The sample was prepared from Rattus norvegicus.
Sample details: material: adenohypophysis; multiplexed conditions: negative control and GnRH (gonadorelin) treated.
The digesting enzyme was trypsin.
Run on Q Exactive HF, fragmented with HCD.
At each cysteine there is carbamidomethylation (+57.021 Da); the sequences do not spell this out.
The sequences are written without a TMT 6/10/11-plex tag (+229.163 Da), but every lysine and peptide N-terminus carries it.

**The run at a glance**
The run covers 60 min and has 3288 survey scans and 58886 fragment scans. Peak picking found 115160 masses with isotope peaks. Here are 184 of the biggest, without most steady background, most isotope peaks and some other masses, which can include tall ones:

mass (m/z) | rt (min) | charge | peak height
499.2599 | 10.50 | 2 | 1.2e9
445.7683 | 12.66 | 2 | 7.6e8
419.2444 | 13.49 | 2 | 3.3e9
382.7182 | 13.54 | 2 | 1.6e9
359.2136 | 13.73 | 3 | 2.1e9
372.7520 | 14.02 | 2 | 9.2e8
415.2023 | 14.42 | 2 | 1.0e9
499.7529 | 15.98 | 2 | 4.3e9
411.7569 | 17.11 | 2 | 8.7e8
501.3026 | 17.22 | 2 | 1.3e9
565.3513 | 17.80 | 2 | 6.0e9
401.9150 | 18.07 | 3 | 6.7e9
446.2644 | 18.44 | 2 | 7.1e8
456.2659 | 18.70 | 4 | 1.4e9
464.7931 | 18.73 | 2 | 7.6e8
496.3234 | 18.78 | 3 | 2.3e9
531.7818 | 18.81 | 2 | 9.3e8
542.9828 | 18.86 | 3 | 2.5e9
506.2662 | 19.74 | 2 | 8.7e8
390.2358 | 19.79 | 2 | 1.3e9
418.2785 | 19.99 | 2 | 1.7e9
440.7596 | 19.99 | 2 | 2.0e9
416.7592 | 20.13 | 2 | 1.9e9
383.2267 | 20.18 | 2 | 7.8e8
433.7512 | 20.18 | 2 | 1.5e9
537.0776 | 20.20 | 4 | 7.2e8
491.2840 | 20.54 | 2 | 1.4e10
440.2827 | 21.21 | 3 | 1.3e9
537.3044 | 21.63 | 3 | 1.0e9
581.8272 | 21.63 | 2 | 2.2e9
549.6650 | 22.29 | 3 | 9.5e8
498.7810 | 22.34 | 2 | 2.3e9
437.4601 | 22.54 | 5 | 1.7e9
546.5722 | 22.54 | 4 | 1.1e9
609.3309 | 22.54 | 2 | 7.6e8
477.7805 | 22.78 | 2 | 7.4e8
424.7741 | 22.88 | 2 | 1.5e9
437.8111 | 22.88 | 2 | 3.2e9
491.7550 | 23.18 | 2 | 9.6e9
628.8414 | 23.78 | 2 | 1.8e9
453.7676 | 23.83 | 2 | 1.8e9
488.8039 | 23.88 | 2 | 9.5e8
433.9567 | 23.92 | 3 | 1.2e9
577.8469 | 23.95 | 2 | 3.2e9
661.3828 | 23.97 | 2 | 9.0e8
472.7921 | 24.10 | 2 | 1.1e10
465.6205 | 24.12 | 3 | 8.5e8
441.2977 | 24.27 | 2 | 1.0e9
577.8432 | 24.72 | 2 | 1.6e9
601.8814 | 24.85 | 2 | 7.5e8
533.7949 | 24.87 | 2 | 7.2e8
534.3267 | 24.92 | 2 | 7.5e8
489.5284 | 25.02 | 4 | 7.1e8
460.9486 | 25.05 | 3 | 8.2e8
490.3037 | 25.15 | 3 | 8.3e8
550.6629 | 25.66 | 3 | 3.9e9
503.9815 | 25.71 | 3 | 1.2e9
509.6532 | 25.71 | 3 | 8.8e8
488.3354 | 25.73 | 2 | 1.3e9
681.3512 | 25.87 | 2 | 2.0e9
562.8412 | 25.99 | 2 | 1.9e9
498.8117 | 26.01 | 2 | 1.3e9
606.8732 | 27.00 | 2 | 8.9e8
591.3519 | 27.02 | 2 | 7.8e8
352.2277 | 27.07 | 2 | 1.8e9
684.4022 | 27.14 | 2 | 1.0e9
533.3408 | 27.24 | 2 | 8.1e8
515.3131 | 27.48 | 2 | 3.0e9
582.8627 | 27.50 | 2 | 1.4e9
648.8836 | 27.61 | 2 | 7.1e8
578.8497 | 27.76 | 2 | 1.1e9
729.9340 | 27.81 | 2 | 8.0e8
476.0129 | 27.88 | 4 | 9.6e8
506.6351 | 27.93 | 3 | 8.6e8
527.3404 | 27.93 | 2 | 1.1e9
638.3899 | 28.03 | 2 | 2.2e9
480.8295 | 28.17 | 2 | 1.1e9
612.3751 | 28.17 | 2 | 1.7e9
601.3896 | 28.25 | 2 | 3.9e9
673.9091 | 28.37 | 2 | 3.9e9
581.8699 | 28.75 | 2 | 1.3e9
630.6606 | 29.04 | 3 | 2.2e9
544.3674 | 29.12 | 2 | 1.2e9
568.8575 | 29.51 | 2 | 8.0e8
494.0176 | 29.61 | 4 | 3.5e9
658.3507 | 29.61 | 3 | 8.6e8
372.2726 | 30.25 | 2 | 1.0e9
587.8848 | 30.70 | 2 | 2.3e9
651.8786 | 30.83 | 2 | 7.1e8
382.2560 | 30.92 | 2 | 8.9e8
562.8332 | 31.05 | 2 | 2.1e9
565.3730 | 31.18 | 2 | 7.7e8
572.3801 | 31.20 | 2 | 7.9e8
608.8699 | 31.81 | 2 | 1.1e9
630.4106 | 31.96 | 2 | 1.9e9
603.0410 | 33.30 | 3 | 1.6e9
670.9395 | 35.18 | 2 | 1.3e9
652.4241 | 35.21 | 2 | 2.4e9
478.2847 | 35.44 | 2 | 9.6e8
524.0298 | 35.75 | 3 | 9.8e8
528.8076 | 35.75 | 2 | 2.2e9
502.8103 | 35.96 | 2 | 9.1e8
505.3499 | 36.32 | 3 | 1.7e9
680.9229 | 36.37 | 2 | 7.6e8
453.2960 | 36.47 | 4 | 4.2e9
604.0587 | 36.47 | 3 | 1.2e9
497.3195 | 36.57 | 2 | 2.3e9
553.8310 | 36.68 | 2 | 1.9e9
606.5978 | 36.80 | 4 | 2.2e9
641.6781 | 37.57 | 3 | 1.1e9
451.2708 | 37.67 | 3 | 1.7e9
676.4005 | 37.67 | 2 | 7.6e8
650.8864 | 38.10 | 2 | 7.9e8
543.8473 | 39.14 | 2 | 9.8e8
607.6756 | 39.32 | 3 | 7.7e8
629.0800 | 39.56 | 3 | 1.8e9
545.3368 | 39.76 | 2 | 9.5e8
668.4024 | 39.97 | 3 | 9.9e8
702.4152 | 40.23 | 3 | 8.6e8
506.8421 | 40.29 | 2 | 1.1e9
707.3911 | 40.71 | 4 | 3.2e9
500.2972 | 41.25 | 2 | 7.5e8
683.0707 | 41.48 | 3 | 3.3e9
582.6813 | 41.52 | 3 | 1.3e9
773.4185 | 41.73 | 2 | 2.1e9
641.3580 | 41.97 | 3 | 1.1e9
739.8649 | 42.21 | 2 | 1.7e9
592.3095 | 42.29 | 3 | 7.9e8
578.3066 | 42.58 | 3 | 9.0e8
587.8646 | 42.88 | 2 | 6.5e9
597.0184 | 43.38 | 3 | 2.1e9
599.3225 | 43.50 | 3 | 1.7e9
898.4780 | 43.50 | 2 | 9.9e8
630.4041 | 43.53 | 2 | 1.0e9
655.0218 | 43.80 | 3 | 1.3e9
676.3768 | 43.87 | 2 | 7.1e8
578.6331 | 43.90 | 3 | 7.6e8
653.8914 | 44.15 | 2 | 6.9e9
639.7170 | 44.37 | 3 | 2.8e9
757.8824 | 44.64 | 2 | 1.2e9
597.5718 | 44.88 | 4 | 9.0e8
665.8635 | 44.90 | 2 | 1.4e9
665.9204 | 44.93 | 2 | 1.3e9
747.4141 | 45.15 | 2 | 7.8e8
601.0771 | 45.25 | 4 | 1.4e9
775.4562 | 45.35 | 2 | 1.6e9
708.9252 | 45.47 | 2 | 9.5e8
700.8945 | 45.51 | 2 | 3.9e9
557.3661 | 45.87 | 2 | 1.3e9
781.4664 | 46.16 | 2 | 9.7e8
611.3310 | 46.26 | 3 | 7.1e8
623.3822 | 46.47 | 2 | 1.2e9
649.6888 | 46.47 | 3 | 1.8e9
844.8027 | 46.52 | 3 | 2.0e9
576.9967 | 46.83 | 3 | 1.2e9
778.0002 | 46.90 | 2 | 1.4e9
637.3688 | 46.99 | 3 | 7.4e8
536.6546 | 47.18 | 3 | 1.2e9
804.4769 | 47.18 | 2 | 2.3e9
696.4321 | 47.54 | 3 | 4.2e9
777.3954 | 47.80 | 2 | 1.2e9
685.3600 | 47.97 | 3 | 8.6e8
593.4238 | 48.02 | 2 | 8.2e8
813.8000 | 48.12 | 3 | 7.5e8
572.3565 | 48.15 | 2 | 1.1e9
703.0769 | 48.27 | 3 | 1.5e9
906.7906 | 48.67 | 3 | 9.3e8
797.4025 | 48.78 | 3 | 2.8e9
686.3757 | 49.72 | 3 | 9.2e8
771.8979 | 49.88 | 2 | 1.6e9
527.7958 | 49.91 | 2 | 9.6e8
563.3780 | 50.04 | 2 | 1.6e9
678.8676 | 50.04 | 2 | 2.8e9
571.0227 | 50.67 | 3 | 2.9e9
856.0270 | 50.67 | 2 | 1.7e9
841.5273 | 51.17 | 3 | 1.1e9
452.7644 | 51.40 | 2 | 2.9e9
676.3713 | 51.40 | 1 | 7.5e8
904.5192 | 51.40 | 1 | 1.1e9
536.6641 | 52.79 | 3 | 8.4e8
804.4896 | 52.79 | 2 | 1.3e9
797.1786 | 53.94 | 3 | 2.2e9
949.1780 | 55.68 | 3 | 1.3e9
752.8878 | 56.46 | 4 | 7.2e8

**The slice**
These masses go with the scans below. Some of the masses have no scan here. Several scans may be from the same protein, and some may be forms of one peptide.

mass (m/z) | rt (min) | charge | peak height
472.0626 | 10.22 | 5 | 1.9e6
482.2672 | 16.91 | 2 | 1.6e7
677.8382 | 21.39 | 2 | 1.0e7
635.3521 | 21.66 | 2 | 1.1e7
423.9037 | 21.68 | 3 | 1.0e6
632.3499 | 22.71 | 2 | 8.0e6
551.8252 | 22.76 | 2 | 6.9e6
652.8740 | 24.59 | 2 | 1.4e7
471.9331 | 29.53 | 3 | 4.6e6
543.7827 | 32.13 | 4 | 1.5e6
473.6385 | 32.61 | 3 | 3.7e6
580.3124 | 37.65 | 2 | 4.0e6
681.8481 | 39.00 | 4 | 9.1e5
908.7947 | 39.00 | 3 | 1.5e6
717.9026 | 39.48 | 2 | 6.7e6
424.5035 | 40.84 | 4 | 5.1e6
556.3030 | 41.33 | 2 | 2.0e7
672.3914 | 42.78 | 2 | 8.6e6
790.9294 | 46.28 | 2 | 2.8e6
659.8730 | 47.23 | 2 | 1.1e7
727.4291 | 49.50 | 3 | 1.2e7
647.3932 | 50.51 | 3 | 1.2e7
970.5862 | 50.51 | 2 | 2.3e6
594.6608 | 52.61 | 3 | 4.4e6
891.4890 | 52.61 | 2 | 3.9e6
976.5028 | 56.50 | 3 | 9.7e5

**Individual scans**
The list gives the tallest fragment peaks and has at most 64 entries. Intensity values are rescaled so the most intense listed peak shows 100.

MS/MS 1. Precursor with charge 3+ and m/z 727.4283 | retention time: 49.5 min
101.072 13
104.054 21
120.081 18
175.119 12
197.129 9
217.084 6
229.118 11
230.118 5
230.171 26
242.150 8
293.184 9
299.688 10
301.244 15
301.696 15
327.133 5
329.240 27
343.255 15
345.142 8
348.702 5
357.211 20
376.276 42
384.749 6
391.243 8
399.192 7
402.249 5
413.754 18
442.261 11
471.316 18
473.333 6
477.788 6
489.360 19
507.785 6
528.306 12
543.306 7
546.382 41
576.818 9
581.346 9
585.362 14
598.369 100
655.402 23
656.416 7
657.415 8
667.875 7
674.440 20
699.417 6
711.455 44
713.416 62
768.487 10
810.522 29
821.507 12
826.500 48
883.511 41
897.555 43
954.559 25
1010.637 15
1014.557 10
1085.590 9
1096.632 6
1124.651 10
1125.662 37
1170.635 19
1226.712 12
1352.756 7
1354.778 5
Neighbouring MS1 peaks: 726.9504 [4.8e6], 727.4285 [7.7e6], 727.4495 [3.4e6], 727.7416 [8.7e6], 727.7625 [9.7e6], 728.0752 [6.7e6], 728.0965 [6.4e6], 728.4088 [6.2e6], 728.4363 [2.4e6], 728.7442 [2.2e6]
Candidate: IQNQLQTDLSVIPVINR
Conf.: firm, 99%
Source protein: Aminopeptidase N (Anpep, P15684)
Fragment ions: [(101.07, "imm. Q"), (175.12, "y1+"), (197.13, "internal PV"), (217.08, "internal TD"), (229.12, "internal DL"), (230.17, "whole tag"), (242.15, "internal QL"), (299.69, "y5++"), (327.13, "internal QTD-H2O"), (343.26, "b1+"), (345.14, "internal QTD"), (402.25, "y3+"), (471.32, "b2+"), (581.35, "y5-NH3+"), (585.36, "b3+"), (598.37, "y5+"), (711.46, "y6+"), (713.42, "b4+"), (810.52, "y7+"), (826.50, "b5+"), (897.56, "y8+"), (954.56, "b6+"), (1010.64, "y9+"), (1125.66, "y10+"), (1170.64, "b8+"), (1226.71, "y11+"), (1354.78, "y12+")]

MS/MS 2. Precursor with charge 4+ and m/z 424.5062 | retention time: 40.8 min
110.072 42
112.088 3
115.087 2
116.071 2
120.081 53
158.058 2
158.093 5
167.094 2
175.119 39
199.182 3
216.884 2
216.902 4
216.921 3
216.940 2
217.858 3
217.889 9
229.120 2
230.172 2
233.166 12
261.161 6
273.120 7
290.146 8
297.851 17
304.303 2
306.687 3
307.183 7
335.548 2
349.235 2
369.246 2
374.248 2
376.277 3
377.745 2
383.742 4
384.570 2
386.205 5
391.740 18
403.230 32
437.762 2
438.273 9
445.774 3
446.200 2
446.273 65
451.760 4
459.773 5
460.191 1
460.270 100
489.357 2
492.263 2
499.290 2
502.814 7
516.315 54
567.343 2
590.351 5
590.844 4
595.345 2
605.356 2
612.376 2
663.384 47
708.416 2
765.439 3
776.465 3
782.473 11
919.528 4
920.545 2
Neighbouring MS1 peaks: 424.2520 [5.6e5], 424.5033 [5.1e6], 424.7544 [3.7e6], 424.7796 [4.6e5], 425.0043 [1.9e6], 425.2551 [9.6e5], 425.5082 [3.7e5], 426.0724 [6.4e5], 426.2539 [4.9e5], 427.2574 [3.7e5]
Candidate: RPEIGHIFLLDR
Conf.: firm, 99%
Source protein: Vacuolar protein sorting-associated protein 33B (Vps33b, Q63616)
Fragment ions: [(110.07, "imm. H"), (112.09, "imm. R-NH3"), (120.08, "imm. F"), (158.09, "y1-NH3+"), (175.12, "y1+"), (229.12, "internal LD"), (230.17, "whole tag"), (233.17, "internal IF-CO"), (261.16, "internal IF"), (273.12, "y2-NH3+"), (290.15, "y2+"), (306.69, "b3++"), (307.18, "b6+++"), (386.21, "y3-NH3+"), (391.74, "b5++"), (403.23, "y3+"), (451.76, "b6-NH3++"), (460.27, "b6++"), (499.29, "y4-NH3+"), (516.32, "y4+"), (590.35, "b8++"), (595.35, "b3-NH3+"), (663.38, "y5+"), (776.47, "y6+"), (782.47, "b5+"), (919.53, "b6+")]

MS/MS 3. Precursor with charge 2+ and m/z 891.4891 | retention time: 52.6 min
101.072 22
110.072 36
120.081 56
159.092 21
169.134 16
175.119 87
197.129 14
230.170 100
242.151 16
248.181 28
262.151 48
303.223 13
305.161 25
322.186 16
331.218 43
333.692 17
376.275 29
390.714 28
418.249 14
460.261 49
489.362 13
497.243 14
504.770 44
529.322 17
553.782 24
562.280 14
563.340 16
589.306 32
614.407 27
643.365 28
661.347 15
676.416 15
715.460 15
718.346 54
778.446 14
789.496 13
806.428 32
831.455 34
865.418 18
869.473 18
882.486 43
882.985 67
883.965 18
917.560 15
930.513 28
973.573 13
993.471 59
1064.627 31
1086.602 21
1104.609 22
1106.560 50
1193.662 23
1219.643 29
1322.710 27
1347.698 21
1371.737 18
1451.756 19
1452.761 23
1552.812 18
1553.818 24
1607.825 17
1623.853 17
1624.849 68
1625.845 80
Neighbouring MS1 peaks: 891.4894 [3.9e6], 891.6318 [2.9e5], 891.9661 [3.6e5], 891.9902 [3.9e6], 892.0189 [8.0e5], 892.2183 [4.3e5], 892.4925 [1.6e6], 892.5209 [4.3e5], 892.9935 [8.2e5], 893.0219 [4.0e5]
Candidate: TEEEFQLLQIFR
Conf.: firm, 99%
Source protein: NLR family member X1 (Nlrx1, Q5FVQ8)
Fragment ions: [(101.07, "imm. Q"), (120.08, "imm. F"), (175.12, "y1+"), (230.17, "whole tag"), (242.15, "internal QL"), (303.22, "a1+"), (305.16, "y2-NH3+"), (322.19, "y2+"), (331.22, "b1+"), (418.25, "y3-NH3+"), (460.26, "b2+"), (589.31, "b3+"), (676.42, "y5+"), (718.35, "b4+"), (789.50, "y6+"), (865.42, "b5+"), (882.49, "parent-H2O++"), (882.99, "parent-NH3++"), (917.56, "y7+"), (993.47, "b6+"), (1064.63, "y8+"), (1106.56, "b7+"), (1193.66, "y9+"), (1219.64, "b8+"), (1322.71, "y10+"), (1347.70, "b9+"), (1451.76, "y11+"), (1452.76, "y11+ iso1")]

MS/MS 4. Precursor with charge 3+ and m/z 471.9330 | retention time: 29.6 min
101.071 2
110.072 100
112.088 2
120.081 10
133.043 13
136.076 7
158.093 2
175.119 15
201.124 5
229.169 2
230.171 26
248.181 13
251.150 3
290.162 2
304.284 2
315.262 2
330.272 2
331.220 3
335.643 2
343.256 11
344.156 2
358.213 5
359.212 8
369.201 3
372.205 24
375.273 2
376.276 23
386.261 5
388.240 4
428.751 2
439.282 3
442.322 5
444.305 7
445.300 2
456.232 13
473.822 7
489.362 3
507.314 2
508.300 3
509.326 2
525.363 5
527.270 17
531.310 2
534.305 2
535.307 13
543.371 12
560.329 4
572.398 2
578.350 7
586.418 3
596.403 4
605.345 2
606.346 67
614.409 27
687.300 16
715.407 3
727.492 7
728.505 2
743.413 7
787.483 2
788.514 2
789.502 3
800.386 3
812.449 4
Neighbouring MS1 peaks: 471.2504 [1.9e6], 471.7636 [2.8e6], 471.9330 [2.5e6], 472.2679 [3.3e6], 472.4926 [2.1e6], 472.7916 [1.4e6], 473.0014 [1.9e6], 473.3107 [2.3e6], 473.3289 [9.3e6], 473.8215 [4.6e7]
Candidate: LVTALCASGHR
Conf.: firm, 99%
Source protein: dTMP kinase (Dtymk, A0ABK0L3Q7)
Fragment ions: [(110.07, "imm. H"), (112.09, "imm. R-NH3"), (133.04, "imm. C(cam)"), (158.09, "y1-NH3+"), (175.12, "y1+"), (201.12, "internal VT"), (230.17, "whole tag"), (315.26, "a1+"), (335.64, "y6-NH3++"), (343.26, "b1+"), (344.16, "y6++"), (369.20, "y3+"), (442.32, "b2+"), (456.23, "y4+"), (525.36, "b3-H2O+"), (527.27, "y5+"), (543.37, "b3+"), (586.42, "a4+"), (596.40, "b4-H2O+"), (614.41, "b4+"), (687.30, "y6+"), (727.49, "b5+"), (800.39, "y7+")]

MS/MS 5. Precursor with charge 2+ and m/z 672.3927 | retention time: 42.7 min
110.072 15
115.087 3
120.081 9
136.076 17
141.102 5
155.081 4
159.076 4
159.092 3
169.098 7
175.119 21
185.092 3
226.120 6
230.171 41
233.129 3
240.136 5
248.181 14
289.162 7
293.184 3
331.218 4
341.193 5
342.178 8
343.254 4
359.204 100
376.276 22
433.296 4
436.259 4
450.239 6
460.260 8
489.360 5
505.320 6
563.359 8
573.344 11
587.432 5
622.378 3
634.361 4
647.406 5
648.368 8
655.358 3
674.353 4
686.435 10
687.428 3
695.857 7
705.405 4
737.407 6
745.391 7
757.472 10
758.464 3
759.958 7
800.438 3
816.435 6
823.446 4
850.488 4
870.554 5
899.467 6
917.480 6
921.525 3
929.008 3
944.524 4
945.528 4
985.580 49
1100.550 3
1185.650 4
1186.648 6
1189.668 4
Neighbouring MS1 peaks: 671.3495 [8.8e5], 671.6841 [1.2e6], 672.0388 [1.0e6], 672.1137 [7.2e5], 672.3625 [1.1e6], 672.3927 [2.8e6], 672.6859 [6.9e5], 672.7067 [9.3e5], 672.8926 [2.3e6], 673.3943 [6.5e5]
Candidate: TELLALDPSR
Conf.: firm, 99%
Source protein: Alkaline phosphatase, tissue-nonspecific isozyme (Alpl, P08289)
Fragment ions: [(175.12, "y1+"), (185.09, "internal PS"), (230.17, "whole tag"), (331.22, "b1+"), (341.19, "y3-H2O+"), (342.18, "y3-NH3+"), (359.20, "y3+"), (460.26, "b2+"), (573.34, "b3+"), (686.44, "b4+"), (757.47, "b5+"), (870.55, "b6+"), (985.58, "b7+")]

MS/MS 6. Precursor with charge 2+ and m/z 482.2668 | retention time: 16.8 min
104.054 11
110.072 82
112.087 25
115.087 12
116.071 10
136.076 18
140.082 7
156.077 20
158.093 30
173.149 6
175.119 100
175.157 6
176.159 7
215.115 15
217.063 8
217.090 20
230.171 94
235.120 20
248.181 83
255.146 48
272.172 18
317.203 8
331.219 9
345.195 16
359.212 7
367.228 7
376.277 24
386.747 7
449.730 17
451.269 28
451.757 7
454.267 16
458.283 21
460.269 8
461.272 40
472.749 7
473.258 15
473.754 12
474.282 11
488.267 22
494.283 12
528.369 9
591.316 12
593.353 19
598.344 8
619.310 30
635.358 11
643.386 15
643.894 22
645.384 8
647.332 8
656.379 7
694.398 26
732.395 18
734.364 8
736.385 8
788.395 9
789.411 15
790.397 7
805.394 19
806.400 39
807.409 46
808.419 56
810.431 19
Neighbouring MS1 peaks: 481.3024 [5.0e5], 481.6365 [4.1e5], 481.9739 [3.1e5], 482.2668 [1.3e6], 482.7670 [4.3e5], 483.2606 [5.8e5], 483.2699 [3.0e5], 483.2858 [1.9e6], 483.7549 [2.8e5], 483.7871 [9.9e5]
Candidate: SGNMLGR
Conf.: good, 95%
Source protein: WD repeat and FYVE domain-containing protein 1 (Wdfy1, A0A0G2K3L8)
Fragment ions: [(104.05, "imm. M"), (112.09, "imm. R-NH3"), (158.09, "y1-NH3+"), (175.12, "y1+"), (215.12, "y2-NH3+"), (230.17, "whole tag"), (317.20, "b1+"), (460.27, "a3+"), (473.26, "parent-H2O++"), (473.75, "parent-NH3++"), (488.27, "b3+"), (591.32, "a4+"), (619.31, "b4+"), (647.33, "y6+"), (732.40, "b5+"), (789.41, "b6+")]

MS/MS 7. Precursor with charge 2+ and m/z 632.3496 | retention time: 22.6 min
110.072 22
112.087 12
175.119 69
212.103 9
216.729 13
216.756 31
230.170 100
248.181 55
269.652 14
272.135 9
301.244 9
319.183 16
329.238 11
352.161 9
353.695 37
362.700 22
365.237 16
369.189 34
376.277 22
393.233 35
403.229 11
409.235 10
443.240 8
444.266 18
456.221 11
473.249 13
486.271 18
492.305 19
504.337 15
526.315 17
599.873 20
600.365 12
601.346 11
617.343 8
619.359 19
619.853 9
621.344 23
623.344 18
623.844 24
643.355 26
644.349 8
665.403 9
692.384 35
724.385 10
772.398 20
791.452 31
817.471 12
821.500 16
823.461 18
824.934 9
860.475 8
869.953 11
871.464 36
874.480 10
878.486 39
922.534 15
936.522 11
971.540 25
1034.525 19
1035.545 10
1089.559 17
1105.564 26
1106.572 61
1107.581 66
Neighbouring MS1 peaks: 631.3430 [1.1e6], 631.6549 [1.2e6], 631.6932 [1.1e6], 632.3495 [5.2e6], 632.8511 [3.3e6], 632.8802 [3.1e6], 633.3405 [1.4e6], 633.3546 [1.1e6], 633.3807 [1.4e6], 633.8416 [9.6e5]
Candidate: YVEAVSPNR
Conf.: firm, 99%
Source protein: Aminopeptidase N (Anpep, P15684)
Fragment ions: [(112.09, "imm. R-NH3"), (175.12, "y1+"), (230.17, "whole tag"), (272.14, "y2-NH3+"), (365.24, "a1+"), (369.19, "y3-NH3+"), (393.23, "b1+"), (456.22, "y4-NH3+"), (473.25, "y4+"), (492.31, "b2+"), (621.34, "b3+"), (623.34, "parent-H2O++"), (623.84, "parent-NH3++"), (643.36, "y6+"), (692.38, "b4+"), (772.40, "y7+"), (791.45, "b5+"), (860.48, "b6-H2O+"), (871.46, "y8+"), (878.49, "b6+")]

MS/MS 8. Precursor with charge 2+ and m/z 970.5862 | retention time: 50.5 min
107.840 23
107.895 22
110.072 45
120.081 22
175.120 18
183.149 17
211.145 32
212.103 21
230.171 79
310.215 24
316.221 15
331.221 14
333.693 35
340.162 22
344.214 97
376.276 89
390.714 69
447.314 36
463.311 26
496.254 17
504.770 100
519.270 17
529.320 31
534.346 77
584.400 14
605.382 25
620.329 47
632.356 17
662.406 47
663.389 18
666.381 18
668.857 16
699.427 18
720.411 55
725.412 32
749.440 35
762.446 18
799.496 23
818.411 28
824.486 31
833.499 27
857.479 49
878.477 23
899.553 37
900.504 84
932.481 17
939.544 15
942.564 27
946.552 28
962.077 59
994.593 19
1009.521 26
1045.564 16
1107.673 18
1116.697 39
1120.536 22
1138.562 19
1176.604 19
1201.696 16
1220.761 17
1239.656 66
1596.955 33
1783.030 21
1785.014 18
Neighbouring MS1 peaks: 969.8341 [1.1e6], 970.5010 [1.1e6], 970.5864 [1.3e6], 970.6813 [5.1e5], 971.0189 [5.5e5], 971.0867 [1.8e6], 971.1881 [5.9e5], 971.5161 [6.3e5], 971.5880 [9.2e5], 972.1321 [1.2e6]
Candidate: NPLGNVGLLIGEASK
Conf.: firm, 99%
Source protein: Very long-chain specific acyl-CoA dehydrogenase, mitochondrial (Acadvl, P45953)
Fragment ions: [(230.17, "whole tag"), (316.22, "a1+"), (344.21, "b1+"), (376.28, "y1+"), (463.31, "y2+"), (534.35, "y3+"), (663.39, "y4+"), (720.41, "y5+"), (725.41, "b5+"), (824.49, "b6+"), (833.50, "y6+"), (962.08, "parent-NH3++"), (994.59, "b8+"), (1107.67, "b9+"), (1220.76, "b10+"), (1596.96, "y14+")]

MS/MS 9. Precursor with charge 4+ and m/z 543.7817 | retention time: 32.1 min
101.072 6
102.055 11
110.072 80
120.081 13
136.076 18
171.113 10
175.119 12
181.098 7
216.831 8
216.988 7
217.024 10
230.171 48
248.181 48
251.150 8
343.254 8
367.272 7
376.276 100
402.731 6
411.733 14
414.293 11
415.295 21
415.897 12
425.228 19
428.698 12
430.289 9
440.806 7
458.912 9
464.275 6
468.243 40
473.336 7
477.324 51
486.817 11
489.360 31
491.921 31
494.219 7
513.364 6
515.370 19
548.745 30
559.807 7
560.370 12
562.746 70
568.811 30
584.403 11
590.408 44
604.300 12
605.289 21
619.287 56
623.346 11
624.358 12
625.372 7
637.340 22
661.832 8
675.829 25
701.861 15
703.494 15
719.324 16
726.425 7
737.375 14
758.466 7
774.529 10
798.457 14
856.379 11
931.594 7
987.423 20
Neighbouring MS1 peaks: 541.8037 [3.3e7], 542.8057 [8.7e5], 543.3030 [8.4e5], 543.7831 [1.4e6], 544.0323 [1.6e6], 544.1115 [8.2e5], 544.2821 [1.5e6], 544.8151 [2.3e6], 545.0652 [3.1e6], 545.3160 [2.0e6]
Candidate: CVDDHMHLIPTM[+15.9949]TK
Conf.: firm, 99%
Source protein: Protein FAM136A (Fam136a, B0BN94)
Fragment ions: [(110.07, "imm. H"), (230.17, "whole tag"), (376.28, "y1+"), (402.73, "y5-H2O++"), (411.73, "y5++"), (428.70, "b5++"), (477.32, "y2+"), (494.22, "b6++"), (562.75, "b7++"), (604.30, "b3+"), (619.29, "b8++"), (624.36, "y3+"), (675.83, "b9++"), (719.32, "b4+"), (758.47, "y5-CH4SO+"), (856.38, "b5+"), (987.42, "b6+")]

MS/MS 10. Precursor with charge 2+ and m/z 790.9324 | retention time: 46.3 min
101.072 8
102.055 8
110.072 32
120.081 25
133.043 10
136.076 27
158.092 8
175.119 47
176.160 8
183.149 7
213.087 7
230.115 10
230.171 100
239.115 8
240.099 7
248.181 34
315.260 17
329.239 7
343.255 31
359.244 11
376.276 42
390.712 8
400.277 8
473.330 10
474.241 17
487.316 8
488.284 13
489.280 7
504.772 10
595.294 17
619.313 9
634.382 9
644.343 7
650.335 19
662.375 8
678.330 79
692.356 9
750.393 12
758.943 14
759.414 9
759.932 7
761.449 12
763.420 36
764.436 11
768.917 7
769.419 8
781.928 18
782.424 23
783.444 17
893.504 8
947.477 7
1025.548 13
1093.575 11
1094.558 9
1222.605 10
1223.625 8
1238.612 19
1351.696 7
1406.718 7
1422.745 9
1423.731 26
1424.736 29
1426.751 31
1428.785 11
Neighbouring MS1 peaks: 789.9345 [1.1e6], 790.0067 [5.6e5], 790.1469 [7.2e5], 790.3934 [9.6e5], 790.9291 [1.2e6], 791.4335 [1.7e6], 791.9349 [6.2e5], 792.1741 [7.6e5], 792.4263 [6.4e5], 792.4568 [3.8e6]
Candidate: LGSFSTAAEELAR
Conf.: firm, 99%
Source protein: Disabled homolog 2-interacting protein (Dab2ip, Q6P730)
Fragment ions: [(102.06, "imm. E"), (120.08, "imm. F"), (158.09, "y1-NH3+"), (175.12, "y1+"), (230.17, "whole tag"), (315.26, "a1+"), (343.26, "b1+"), (359.24, "y3+"), (400.28, "b2+"), (474.24, "y9++"), (487.32, "b3+"), (488.28, "y4+"), (634.38, "b4+"), (759.41, "y7+"), (781.93, "parent-H2O++"), (782.42, "parent-NH3++"), (893.50, "b7+"), (947.48, "y9+"), (1093.58, "b9+"), (1094.56, "y10+"), (1222.61, "b10+"), (1238.61, "y12+"), (1406.72, "b12+")]

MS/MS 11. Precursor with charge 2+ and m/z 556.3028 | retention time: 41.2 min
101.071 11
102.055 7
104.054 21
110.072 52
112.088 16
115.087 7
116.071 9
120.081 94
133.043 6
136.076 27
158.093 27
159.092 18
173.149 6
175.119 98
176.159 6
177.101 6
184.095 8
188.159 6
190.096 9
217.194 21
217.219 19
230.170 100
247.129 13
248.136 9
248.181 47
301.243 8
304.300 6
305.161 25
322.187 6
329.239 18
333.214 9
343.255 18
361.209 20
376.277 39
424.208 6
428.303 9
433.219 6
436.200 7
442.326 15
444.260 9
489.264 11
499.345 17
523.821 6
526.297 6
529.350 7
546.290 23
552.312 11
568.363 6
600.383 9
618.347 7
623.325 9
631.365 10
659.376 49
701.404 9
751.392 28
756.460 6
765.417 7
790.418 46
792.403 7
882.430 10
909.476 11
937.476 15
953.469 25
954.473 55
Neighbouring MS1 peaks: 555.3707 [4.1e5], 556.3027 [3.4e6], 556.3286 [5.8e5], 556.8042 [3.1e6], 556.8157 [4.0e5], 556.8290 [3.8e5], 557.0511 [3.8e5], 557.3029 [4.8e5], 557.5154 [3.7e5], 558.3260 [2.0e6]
Candidate: MQGLMFR
Conf.: firm, 98%
Source protein: Protein FAM136A (Fam136a, B0BN94)
Fragment ions: [(101.07, "imm. Q"), (104.05, "imm. M"), (112.09, "imm. R-NH3"), (120.08, "imm. F"), (158.09, "y1-NH3+"), (175.12, "y1+"), (230.17, "whole tag"), (305.16, "y2-NH3+"), (322.19, "y2+"), (333.21, "a1+"), (361.21, "b1+"), (436.20, "y3-NH3+"), (489.26, "b2+"), (546.29, "b3+"), (623.33, "y5+"), (659.38, "b4+"), (751.39, "y6+"), (790.42, "b5+"), (937.48, "b6+")]

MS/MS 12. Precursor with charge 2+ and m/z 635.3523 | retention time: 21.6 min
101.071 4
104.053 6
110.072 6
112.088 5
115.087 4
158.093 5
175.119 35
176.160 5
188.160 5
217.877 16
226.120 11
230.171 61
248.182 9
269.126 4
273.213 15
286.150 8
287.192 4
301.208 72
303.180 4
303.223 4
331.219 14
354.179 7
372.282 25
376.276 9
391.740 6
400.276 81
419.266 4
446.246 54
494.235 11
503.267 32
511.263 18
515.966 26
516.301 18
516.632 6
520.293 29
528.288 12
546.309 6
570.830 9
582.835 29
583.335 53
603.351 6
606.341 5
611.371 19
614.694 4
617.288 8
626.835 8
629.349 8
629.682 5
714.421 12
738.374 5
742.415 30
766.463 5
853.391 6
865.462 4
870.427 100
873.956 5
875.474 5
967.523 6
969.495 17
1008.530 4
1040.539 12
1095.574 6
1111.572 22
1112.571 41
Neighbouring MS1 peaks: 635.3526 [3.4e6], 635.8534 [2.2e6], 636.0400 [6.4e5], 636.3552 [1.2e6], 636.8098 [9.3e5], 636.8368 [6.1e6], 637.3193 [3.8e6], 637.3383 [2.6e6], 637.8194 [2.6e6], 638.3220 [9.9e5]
Candidate: AVPNMPQQR
Conf.: firm, 99%
Source protein: Ataxin 2 (Atxn2, A0ABK0L9C3)
Fragment ions: [(101.07, "imm. Q"), (104.05, "imm. M"), (112.09, "imm. R-NH3"), (158.09, "y1-NH3+"), (175.12, "y1+"), (226.12, "internal PQ"), (230.17, "whole tag"), (273.21, "a1+"), (286.15, "y2-NH3+"), (301.21, "b1+"), (303.18, "y2+"), (354.18, "internal PQQ"), (372.28, "a2+"), (400.28, "b2+"), (511.26, "y4-NH3+"), (528.29, "y4+"), (611.37, "b4+"), (626.84, "parent-NH3++"), (714.42, "a5+"), (742.42, "b5+"), (853.39, "y7-NH3+"), (870.43, "y7+"), (967.52, "b7+"), (969.50, "y8+"), (1095.57, "b8+")]

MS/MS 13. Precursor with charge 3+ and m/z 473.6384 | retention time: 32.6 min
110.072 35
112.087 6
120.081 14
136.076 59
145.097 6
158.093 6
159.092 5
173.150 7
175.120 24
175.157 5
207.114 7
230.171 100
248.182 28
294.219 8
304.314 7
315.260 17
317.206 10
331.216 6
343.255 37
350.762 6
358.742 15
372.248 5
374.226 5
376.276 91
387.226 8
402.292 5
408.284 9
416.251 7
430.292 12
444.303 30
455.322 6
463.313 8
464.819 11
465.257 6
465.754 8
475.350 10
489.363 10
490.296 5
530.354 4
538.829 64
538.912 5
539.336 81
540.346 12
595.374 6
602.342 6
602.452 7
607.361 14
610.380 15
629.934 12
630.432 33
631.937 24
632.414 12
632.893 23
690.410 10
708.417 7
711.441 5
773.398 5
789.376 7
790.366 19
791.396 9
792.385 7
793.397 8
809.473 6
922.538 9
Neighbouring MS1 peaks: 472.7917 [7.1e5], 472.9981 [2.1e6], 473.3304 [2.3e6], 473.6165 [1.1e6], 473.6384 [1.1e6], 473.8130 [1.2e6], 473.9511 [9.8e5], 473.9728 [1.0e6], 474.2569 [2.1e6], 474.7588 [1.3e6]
Candidate: no reliable match

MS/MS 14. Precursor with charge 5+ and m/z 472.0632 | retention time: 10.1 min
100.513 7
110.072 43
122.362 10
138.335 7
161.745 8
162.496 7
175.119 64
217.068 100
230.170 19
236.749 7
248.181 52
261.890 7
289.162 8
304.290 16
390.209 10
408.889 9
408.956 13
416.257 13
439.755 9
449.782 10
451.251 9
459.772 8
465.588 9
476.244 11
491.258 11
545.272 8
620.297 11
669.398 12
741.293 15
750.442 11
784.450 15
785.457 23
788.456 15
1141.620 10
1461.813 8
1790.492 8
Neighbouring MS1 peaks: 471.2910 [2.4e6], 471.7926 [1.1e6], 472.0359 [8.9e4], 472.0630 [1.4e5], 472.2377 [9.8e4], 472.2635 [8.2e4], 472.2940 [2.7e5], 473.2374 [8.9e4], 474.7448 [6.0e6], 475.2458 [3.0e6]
Candidate: unassigned

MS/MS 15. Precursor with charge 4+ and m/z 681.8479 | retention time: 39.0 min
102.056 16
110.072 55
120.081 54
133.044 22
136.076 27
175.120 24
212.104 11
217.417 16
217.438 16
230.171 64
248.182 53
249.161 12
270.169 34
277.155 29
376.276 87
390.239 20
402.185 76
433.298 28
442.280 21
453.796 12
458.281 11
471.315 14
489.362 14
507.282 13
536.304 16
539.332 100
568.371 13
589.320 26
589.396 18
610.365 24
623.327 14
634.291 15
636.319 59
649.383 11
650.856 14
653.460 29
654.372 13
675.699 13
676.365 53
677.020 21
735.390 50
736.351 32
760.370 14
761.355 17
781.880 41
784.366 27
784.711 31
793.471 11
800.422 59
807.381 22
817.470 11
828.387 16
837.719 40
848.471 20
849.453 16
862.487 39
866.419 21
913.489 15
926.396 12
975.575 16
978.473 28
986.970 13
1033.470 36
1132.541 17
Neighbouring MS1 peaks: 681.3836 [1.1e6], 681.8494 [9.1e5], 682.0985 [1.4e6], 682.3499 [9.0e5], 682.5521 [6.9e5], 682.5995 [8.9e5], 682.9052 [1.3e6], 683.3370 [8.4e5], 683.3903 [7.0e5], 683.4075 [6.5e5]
Candidate: GSMSSGLEFVSHNPPSEAAAPPVAR
Conf.: good, 90%
Source protein: Ataxin 2 (Atxn2, A0ABK0L9C3)
Fragment ions: [(102.06, "imm. E"), (110.07, "imm. H"), (120.08, "imm. F"), (175.12, "y1+"), (230.17, "whole tag"), (270.17, "y5++"), (442.28, "y4+"), (539.33, "y5+"), (610.37, "y6+"), (736.35, "b6+"), (781.88, "b13++"), (800.42, "y16++"), (978.47, "b8+"), (986.97, "b17++")]

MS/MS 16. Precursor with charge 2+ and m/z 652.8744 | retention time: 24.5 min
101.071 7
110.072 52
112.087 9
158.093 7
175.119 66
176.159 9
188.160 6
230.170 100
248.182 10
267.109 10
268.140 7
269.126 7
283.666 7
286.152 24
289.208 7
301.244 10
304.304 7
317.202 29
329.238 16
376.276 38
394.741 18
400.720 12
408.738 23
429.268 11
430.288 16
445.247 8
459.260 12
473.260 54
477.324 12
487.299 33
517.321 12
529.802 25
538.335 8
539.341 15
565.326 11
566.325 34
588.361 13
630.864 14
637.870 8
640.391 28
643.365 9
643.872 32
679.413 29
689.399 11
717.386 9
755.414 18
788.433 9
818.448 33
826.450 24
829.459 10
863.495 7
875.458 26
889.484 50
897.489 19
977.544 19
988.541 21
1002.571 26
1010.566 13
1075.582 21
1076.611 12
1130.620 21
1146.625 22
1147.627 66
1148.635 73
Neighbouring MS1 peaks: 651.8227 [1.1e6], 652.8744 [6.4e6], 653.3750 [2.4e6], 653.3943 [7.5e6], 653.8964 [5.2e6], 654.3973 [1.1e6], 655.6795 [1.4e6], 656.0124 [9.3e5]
Candidate: SISATEAIQR
Conf.: firm, 99%
Source protein: NLR family member X1 (Nlrx1, Q5FVQ8)
Fragment ions: [(101.07, "imm. Q"), (112.09, "imm. R-NH3"), (158.09, "y1-NH3+"), (175.12, "y1+"), (230.17, "whole tag"), (286.15, "y2-NH3+"), (289.21, "a1+"), (317.20, "b1+"), (430.29, "b2+"), (487.30, "y4+"), (517.32, "b3+"), (588.36, "b4+"), (643.87, "parent-H2O++"), (689.40, "b5+"), (717.39, "y6+"), (788.43, "y7+"), (818.45, "b6+"), (875.46, "y8+"), (889.48, "b7+"), (988.54, "y9+"), (1002.57, "b8+"), (1130.62, "b9+")]

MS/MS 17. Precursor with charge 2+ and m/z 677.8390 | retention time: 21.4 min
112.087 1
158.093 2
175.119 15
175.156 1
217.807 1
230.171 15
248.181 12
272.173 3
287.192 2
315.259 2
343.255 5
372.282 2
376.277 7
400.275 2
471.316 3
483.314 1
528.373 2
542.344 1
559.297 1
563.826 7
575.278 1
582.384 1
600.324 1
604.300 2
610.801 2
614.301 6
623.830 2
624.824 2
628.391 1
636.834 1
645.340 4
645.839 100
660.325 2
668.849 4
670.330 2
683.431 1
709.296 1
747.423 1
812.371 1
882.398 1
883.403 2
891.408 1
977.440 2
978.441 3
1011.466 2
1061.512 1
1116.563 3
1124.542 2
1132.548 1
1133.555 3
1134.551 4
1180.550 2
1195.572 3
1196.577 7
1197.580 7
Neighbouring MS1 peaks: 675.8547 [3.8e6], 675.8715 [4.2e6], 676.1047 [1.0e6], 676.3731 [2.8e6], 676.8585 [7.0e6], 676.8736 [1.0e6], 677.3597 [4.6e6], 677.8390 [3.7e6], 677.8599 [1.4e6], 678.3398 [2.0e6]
Candidate: GLM[+15.9949]VTCGTDR
Conf.: good, 90%
Source protein: WD repeat and FYVE domain-containing protein 1 (Wdfy1, A0A0G2K3L8)
Fragment ions: [(112.09, "imm. R-NH3"), (158.09, "y1-NH3+"), (175.12, "y1+"), (230.17, "whole tag"), (287.19, "b1+"), (372.28, "a2+"), (400.28, "b2+"), (483.31, "b3-CH4SO+"), (582.38, "b4-CH4SO+"), (645.84, "parent-CH4SO++"), (683.43, "b5-CH4SO+"), (709.30, "y6+"), (747.42, "b5+"), (1116.56, "b9-CH4SO+"), (1180.55, "b9+")]

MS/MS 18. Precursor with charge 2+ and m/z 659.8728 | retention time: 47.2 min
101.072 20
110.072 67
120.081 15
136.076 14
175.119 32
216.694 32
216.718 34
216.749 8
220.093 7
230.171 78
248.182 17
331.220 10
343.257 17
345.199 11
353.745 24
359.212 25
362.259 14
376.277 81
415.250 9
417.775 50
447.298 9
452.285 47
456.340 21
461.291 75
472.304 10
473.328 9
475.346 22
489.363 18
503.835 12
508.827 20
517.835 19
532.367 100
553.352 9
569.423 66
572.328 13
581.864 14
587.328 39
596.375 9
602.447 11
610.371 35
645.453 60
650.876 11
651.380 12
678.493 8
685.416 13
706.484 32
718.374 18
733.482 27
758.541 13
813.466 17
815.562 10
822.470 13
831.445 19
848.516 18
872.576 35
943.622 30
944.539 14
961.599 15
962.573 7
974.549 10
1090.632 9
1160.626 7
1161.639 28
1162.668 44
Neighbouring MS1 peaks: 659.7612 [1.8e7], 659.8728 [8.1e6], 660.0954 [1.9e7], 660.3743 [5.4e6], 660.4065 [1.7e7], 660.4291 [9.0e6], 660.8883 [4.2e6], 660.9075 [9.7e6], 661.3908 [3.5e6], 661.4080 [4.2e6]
Candidate: DNLIQMLSR
Conf.: good, 90%
Source protein: NLR family member X1 (Nlrx1, Q5FVQ8)
Fragment ions: [(101.07, "imm. Q"), (175.12, "y1+"), (230.17, "whole tag"), (345.20, "b1+"), (572.33, "b3+"), (650.88, "parent-H2O++"), (651.38, "parent-H2O++ iso1"), (685.42, "b4+"), (813.47, "b5+"), (974.55, "y8+")]
Another precursor seems to contribute: LLIHQSLAGGIIGVK, 3+, precursor 659.76. Ions: y1+ 376.28, b2+ 456.34, y2+ 475.35, y3+ 532.37, b3+ 569.42, y4+ 645.45, b4+ 706.48, y5+ 758.54, y6+ 815.56, y7+ 872.58, y8+ 943.62

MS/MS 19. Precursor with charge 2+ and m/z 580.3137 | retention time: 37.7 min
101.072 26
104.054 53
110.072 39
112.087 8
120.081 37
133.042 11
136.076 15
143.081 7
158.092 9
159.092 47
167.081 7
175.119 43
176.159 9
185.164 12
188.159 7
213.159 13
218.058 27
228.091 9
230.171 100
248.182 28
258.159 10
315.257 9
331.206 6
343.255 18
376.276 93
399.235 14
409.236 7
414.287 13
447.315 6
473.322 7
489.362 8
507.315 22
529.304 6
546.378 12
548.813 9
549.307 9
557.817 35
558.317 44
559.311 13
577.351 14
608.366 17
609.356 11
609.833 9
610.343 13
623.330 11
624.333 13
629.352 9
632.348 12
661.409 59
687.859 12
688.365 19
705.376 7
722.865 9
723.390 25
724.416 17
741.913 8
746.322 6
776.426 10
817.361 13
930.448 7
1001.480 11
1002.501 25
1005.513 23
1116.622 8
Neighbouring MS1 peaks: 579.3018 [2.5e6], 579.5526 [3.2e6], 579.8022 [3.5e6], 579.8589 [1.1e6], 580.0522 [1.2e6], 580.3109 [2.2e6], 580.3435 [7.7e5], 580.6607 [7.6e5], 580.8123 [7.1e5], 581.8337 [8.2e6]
Candidate: LAYFCTR
Conf.: firm, 99%
Source protein: Mediator complex subunit 12 (Med12, A0A096MKF8)
Fragment ions: [(112.09, "imm. R-NH3"), (120.08, "imm. F"), (133.04, "imm. C(cam)"), (136.08, "imm. Y"), (158.09, "y1-NH3+"), (175.12, "y1+"), (230.17, "whole tag"), (258.16, "y2-H2O+"), (315.26, "a1+"), (343.26, "b1+"), (414.29, "b2+"), (577.35, "b3+"), (724.42, "b4+"), (746.32, "y5+"), (817.36, "y6+")]

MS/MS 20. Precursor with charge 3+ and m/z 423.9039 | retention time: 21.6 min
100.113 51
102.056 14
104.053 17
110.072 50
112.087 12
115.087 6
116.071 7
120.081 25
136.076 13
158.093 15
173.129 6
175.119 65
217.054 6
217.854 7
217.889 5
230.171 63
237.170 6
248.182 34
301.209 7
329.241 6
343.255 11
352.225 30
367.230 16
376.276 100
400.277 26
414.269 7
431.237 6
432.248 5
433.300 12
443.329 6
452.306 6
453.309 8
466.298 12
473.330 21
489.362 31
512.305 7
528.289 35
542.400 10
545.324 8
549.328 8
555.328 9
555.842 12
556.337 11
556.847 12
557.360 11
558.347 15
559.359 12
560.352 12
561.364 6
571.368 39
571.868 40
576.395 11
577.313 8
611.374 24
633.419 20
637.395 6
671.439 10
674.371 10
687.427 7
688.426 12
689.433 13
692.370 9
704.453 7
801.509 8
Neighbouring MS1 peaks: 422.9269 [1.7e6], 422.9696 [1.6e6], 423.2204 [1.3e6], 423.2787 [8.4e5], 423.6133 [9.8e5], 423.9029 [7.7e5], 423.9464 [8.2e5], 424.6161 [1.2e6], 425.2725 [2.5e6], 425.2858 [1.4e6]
The same neutral mass as scan 12, at another charge and at about the same time. The peaks in common include that scan's b1+, b2+, b4+, y1+ and y4+.
Candidate: AVPNMPQQR
Conf.: firm, 98%
Source protein: Ataxin 2 (Atxn2, A0ABK0L9C3)
Fragment ions: [(104.05, "imm. M"), (112.09, "imm. R-NH3"), (158.09, "y1-NH3+"), (175.12, "y1+"), (230.17, "whole tag"), (301.21, "b1+"), (400.28, "b2+"), (431.24, "y3+"), (528.29, "y4+"), (611.37, "b4+")]

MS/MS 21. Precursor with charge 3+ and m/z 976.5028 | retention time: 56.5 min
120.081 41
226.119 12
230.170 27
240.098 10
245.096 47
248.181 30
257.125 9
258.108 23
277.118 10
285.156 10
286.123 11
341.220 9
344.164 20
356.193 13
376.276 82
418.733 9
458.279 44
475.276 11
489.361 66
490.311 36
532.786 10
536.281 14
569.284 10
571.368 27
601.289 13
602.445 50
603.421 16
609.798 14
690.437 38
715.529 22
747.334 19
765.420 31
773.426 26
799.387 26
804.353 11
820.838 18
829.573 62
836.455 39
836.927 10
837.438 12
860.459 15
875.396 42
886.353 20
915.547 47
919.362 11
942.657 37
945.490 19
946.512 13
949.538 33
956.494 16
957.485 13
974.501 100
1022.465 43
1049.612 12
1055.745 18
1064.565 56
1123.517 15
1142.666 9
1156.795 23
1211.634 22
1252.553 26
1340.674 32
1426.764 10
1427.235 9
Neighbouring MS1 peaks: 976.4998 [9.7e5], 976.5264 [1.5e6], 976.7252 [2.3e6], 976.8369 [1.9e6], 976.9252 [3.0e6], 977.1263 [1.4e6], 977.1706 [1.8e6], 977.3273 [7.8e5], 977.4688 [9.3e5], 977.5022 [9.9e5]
Candidate: GESEDGAFTECNNMTLINLLLK
Conf.: firm, 99%
Source protein: UDP-N-acetylglucosamine--dolichyl-phosphate N-acetylglucosaminephosphotransferase (Dpagt1, Q6P4Z8)
Fragment ions: [(120.08, "imm. F"), (230.17, "whole tag"), (341.22, "internal LIN"), (376.28, "y1+"), (475.28, "a3+"), (489.36, "y2+"), (602.45, "y3+"), (715.53, "y4+"), (747.33, "b5+"), (804.35, "b6+"), (829.57, "y5+"), (875.40, "b7+"), (942.66, "y6+"), (1022.47, "b8+"), (1055.75, "y7+"), (1123.52, "b9+"), (1156.80, "y8+"), (1252.55, "b10+")]

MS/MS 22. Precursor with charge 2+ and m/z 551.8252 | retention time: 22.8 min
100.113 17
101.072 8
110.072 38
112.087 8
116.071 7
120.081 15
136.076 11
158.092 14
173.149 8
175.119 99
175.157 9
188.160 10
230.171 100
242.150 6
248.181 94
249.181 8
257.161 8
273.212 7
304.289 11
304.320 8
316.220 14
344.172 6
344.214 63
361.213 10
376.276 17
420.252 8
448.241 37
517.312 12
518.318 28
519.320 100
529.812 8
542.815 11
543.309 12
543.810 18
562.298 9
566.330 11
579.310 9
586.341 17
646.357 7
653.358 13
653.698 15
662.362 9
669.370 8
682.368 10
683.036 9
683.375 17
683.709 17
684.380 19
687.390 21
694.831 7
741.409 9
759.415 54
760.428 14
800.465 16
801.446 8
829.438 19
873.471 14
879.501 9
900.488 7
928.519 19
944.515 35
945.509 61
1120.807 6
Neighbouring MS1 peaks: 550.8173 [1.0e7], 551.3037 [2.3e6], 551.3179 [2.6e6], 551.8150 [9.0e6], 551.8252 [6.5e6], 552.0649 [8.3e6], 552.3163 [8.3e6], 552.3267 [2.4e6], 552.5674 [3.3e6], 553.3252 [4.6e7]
Candidate: NLETLQR
Conf.: firm, 99%
Source protein: DNA 3'-5' helicase (Wrn, A0ABK0KWG5)
Fragment ions: [(101.07, "imm. Q"), (112.09, "imm. R-NH3"), (158.09, "y1-NH3+"), (175.12, "y1+"), (230.17, "whole tag"), (316.22, "a1+"), (344.21, "b1+"), (517.31, "y4+"), (542.82, "parent-H2O++"), (543.31, "parent-NH3++"), (586.34, "b3+"), (646.36, "y5+"), (687.39, "b4+")]

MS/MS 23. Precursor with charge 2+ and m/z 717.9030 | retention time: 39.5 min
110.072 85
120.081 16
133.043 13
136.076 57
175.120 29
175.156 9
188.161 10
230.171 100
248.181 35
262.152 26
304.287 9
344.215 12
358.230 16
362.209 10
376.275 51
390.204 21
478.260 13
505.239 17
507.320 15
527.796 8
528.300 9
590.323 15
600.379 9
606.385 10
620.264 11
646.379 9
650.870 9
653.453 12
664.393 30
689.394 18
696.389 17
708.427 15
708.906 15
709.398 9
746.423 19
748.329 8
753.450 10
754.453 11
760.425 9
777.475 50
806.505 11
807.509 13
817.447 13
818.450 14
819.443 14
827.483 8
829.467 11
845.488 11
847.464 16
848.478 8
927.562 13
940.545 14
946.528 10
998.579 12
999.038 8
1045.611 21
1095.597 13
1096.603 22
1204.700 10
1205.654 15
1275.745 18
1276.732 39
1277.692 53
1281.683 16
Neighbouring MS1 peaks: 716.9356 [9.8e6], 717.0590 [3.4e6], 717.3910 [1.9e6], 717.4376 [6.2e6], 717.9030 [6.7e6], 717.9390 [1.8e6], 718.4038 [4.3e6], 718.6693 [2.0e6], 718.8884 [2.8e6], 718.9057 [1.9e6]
Candidate: CTVVASVLGSGR
Conf.: firm, 99%
Source protein: NLR family member X1 (Nlrx1, Q5FVQ8)
Fragment ions: [(133.04, "imm. C(cam)"), (175.12, "y1+"), (230.17, "whole tag"), (362.21, "a1+"), (390.20, "b1+"), (590.32, "b3+"), (689.39, "b4+"), (708.91, "parent-H2O++"), (709.40, "parent-NH3++"), (746.42, "y8+"), (760.43, "b5+"), (827.48, "y9-H2O+"), (845.49, "y9+"), (847.46, "b6+"), (946.53, "b7+"), (1045.61, "y11+")]

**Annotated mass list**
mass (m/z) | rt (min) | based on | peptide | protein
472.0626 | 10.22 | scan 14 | no label | -
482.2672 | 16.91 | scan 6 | SGNMLGR | Wdfy1
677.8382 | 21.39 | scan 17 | GLM[+15.9949]VTCGTDR | Wdfy1
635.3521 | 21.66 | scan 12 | AVPNMPQQR | Atxn2
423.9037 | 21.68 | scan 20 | AVPNMPQQR | Atxn2
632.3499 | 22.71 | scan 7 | YVEAVSPNR | Anpep
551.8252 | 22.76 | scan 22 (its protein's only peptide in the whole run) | NLETLQR | Wrn (rests on one peptide)
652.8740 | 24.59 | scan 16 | SISATEAIQR | Nlrx1
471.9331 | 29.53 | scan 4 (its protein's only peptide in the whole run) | LVTALCASGHR | Dtymk (rests on one peptide)
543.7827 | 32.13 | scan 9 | CVDDHMHLIPTM[+15.9949]TK | Fam136a
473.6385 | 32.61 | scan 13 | no label | -
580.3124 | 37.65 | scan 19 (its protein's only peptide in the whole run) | LAYFCTR | Med12 (rests on one peptide)
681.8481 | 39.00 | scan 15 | GSMSSGLEFVSHNPPSEAAAPPVAR | Atxn2
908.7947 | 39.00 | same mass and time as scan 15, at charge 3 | GSMSSGLEFVSHNPPSEAAAPPVAR | Atxn2
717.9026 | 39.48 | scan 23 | CTVVASVLGSGR | Nlrx1
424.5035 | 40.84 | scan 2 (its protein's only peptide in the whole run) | RPEIGHIFLLDR | Vps33b (rests on one peptide)
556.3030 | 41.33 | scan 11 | MQGLMFR | Fam136a
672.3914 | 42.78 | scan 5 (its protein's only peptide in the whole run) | TELLALDPSR | Alpl (rests on one peptide)
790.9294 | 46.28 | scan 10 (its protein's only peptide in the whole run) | LGSFSTAAEELAR | Dab2ip (rests on one peptide)
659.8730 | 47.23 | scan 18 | DNLIQMLSR | Nlrx1
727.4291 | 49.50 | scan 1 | IQNQLQTDLSVIPVINR | Anpep
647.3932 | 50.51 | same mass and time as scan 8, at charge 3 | NPLGNVGLLIGEASK | Acadvl
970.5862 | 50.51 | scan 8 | NPLGNVGLLIGEASK | Acadvl
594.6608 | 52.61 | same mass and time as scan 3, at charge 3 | TEEEFQLLQIFR | Nlrx1
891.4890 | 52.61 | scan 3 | TEEEFQLLQIFR | Nlrx1
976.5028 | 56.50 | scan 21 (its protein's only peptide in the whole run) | GESEDGAFTECNNMTLINLLLK | Dpagt1 (rests on one peptide)

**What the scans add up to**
- Scans 1 and 7: 2 peptides of Aminopeptidase N (Anpep, P15684). These scans cover residues 288-296 and 641-657 of its 965 residues.
- Scans 3, 16, 18 and 23: 4 peptides of NLR family member X1 (Nlrx1, Q5FVQ8). These scans cover residues 70-79, 346-354, 457-468 and 711-722 of its 973 residues.
- Scans 6 and 17: 2 peptides of WD repeat and FYVE domain-containing protein 1 (Wdfy1, A0A0G2K3L8). These scans cover residues 145-151 and 379-388 of its 410 residues.
- Scans 9 and 11: 2 peptides of Protein FAM136A (Fam136a, B0BN94). These scans cover residues 28-34 and 114-127 of its 138 residues.
- Scans 12, 15 and 20: 2 peptides of Ataxin 2 (Atxn2, A0ABK0L9C3). These scans cover residues 742-766 and 1100-1108 of its 1354 residues.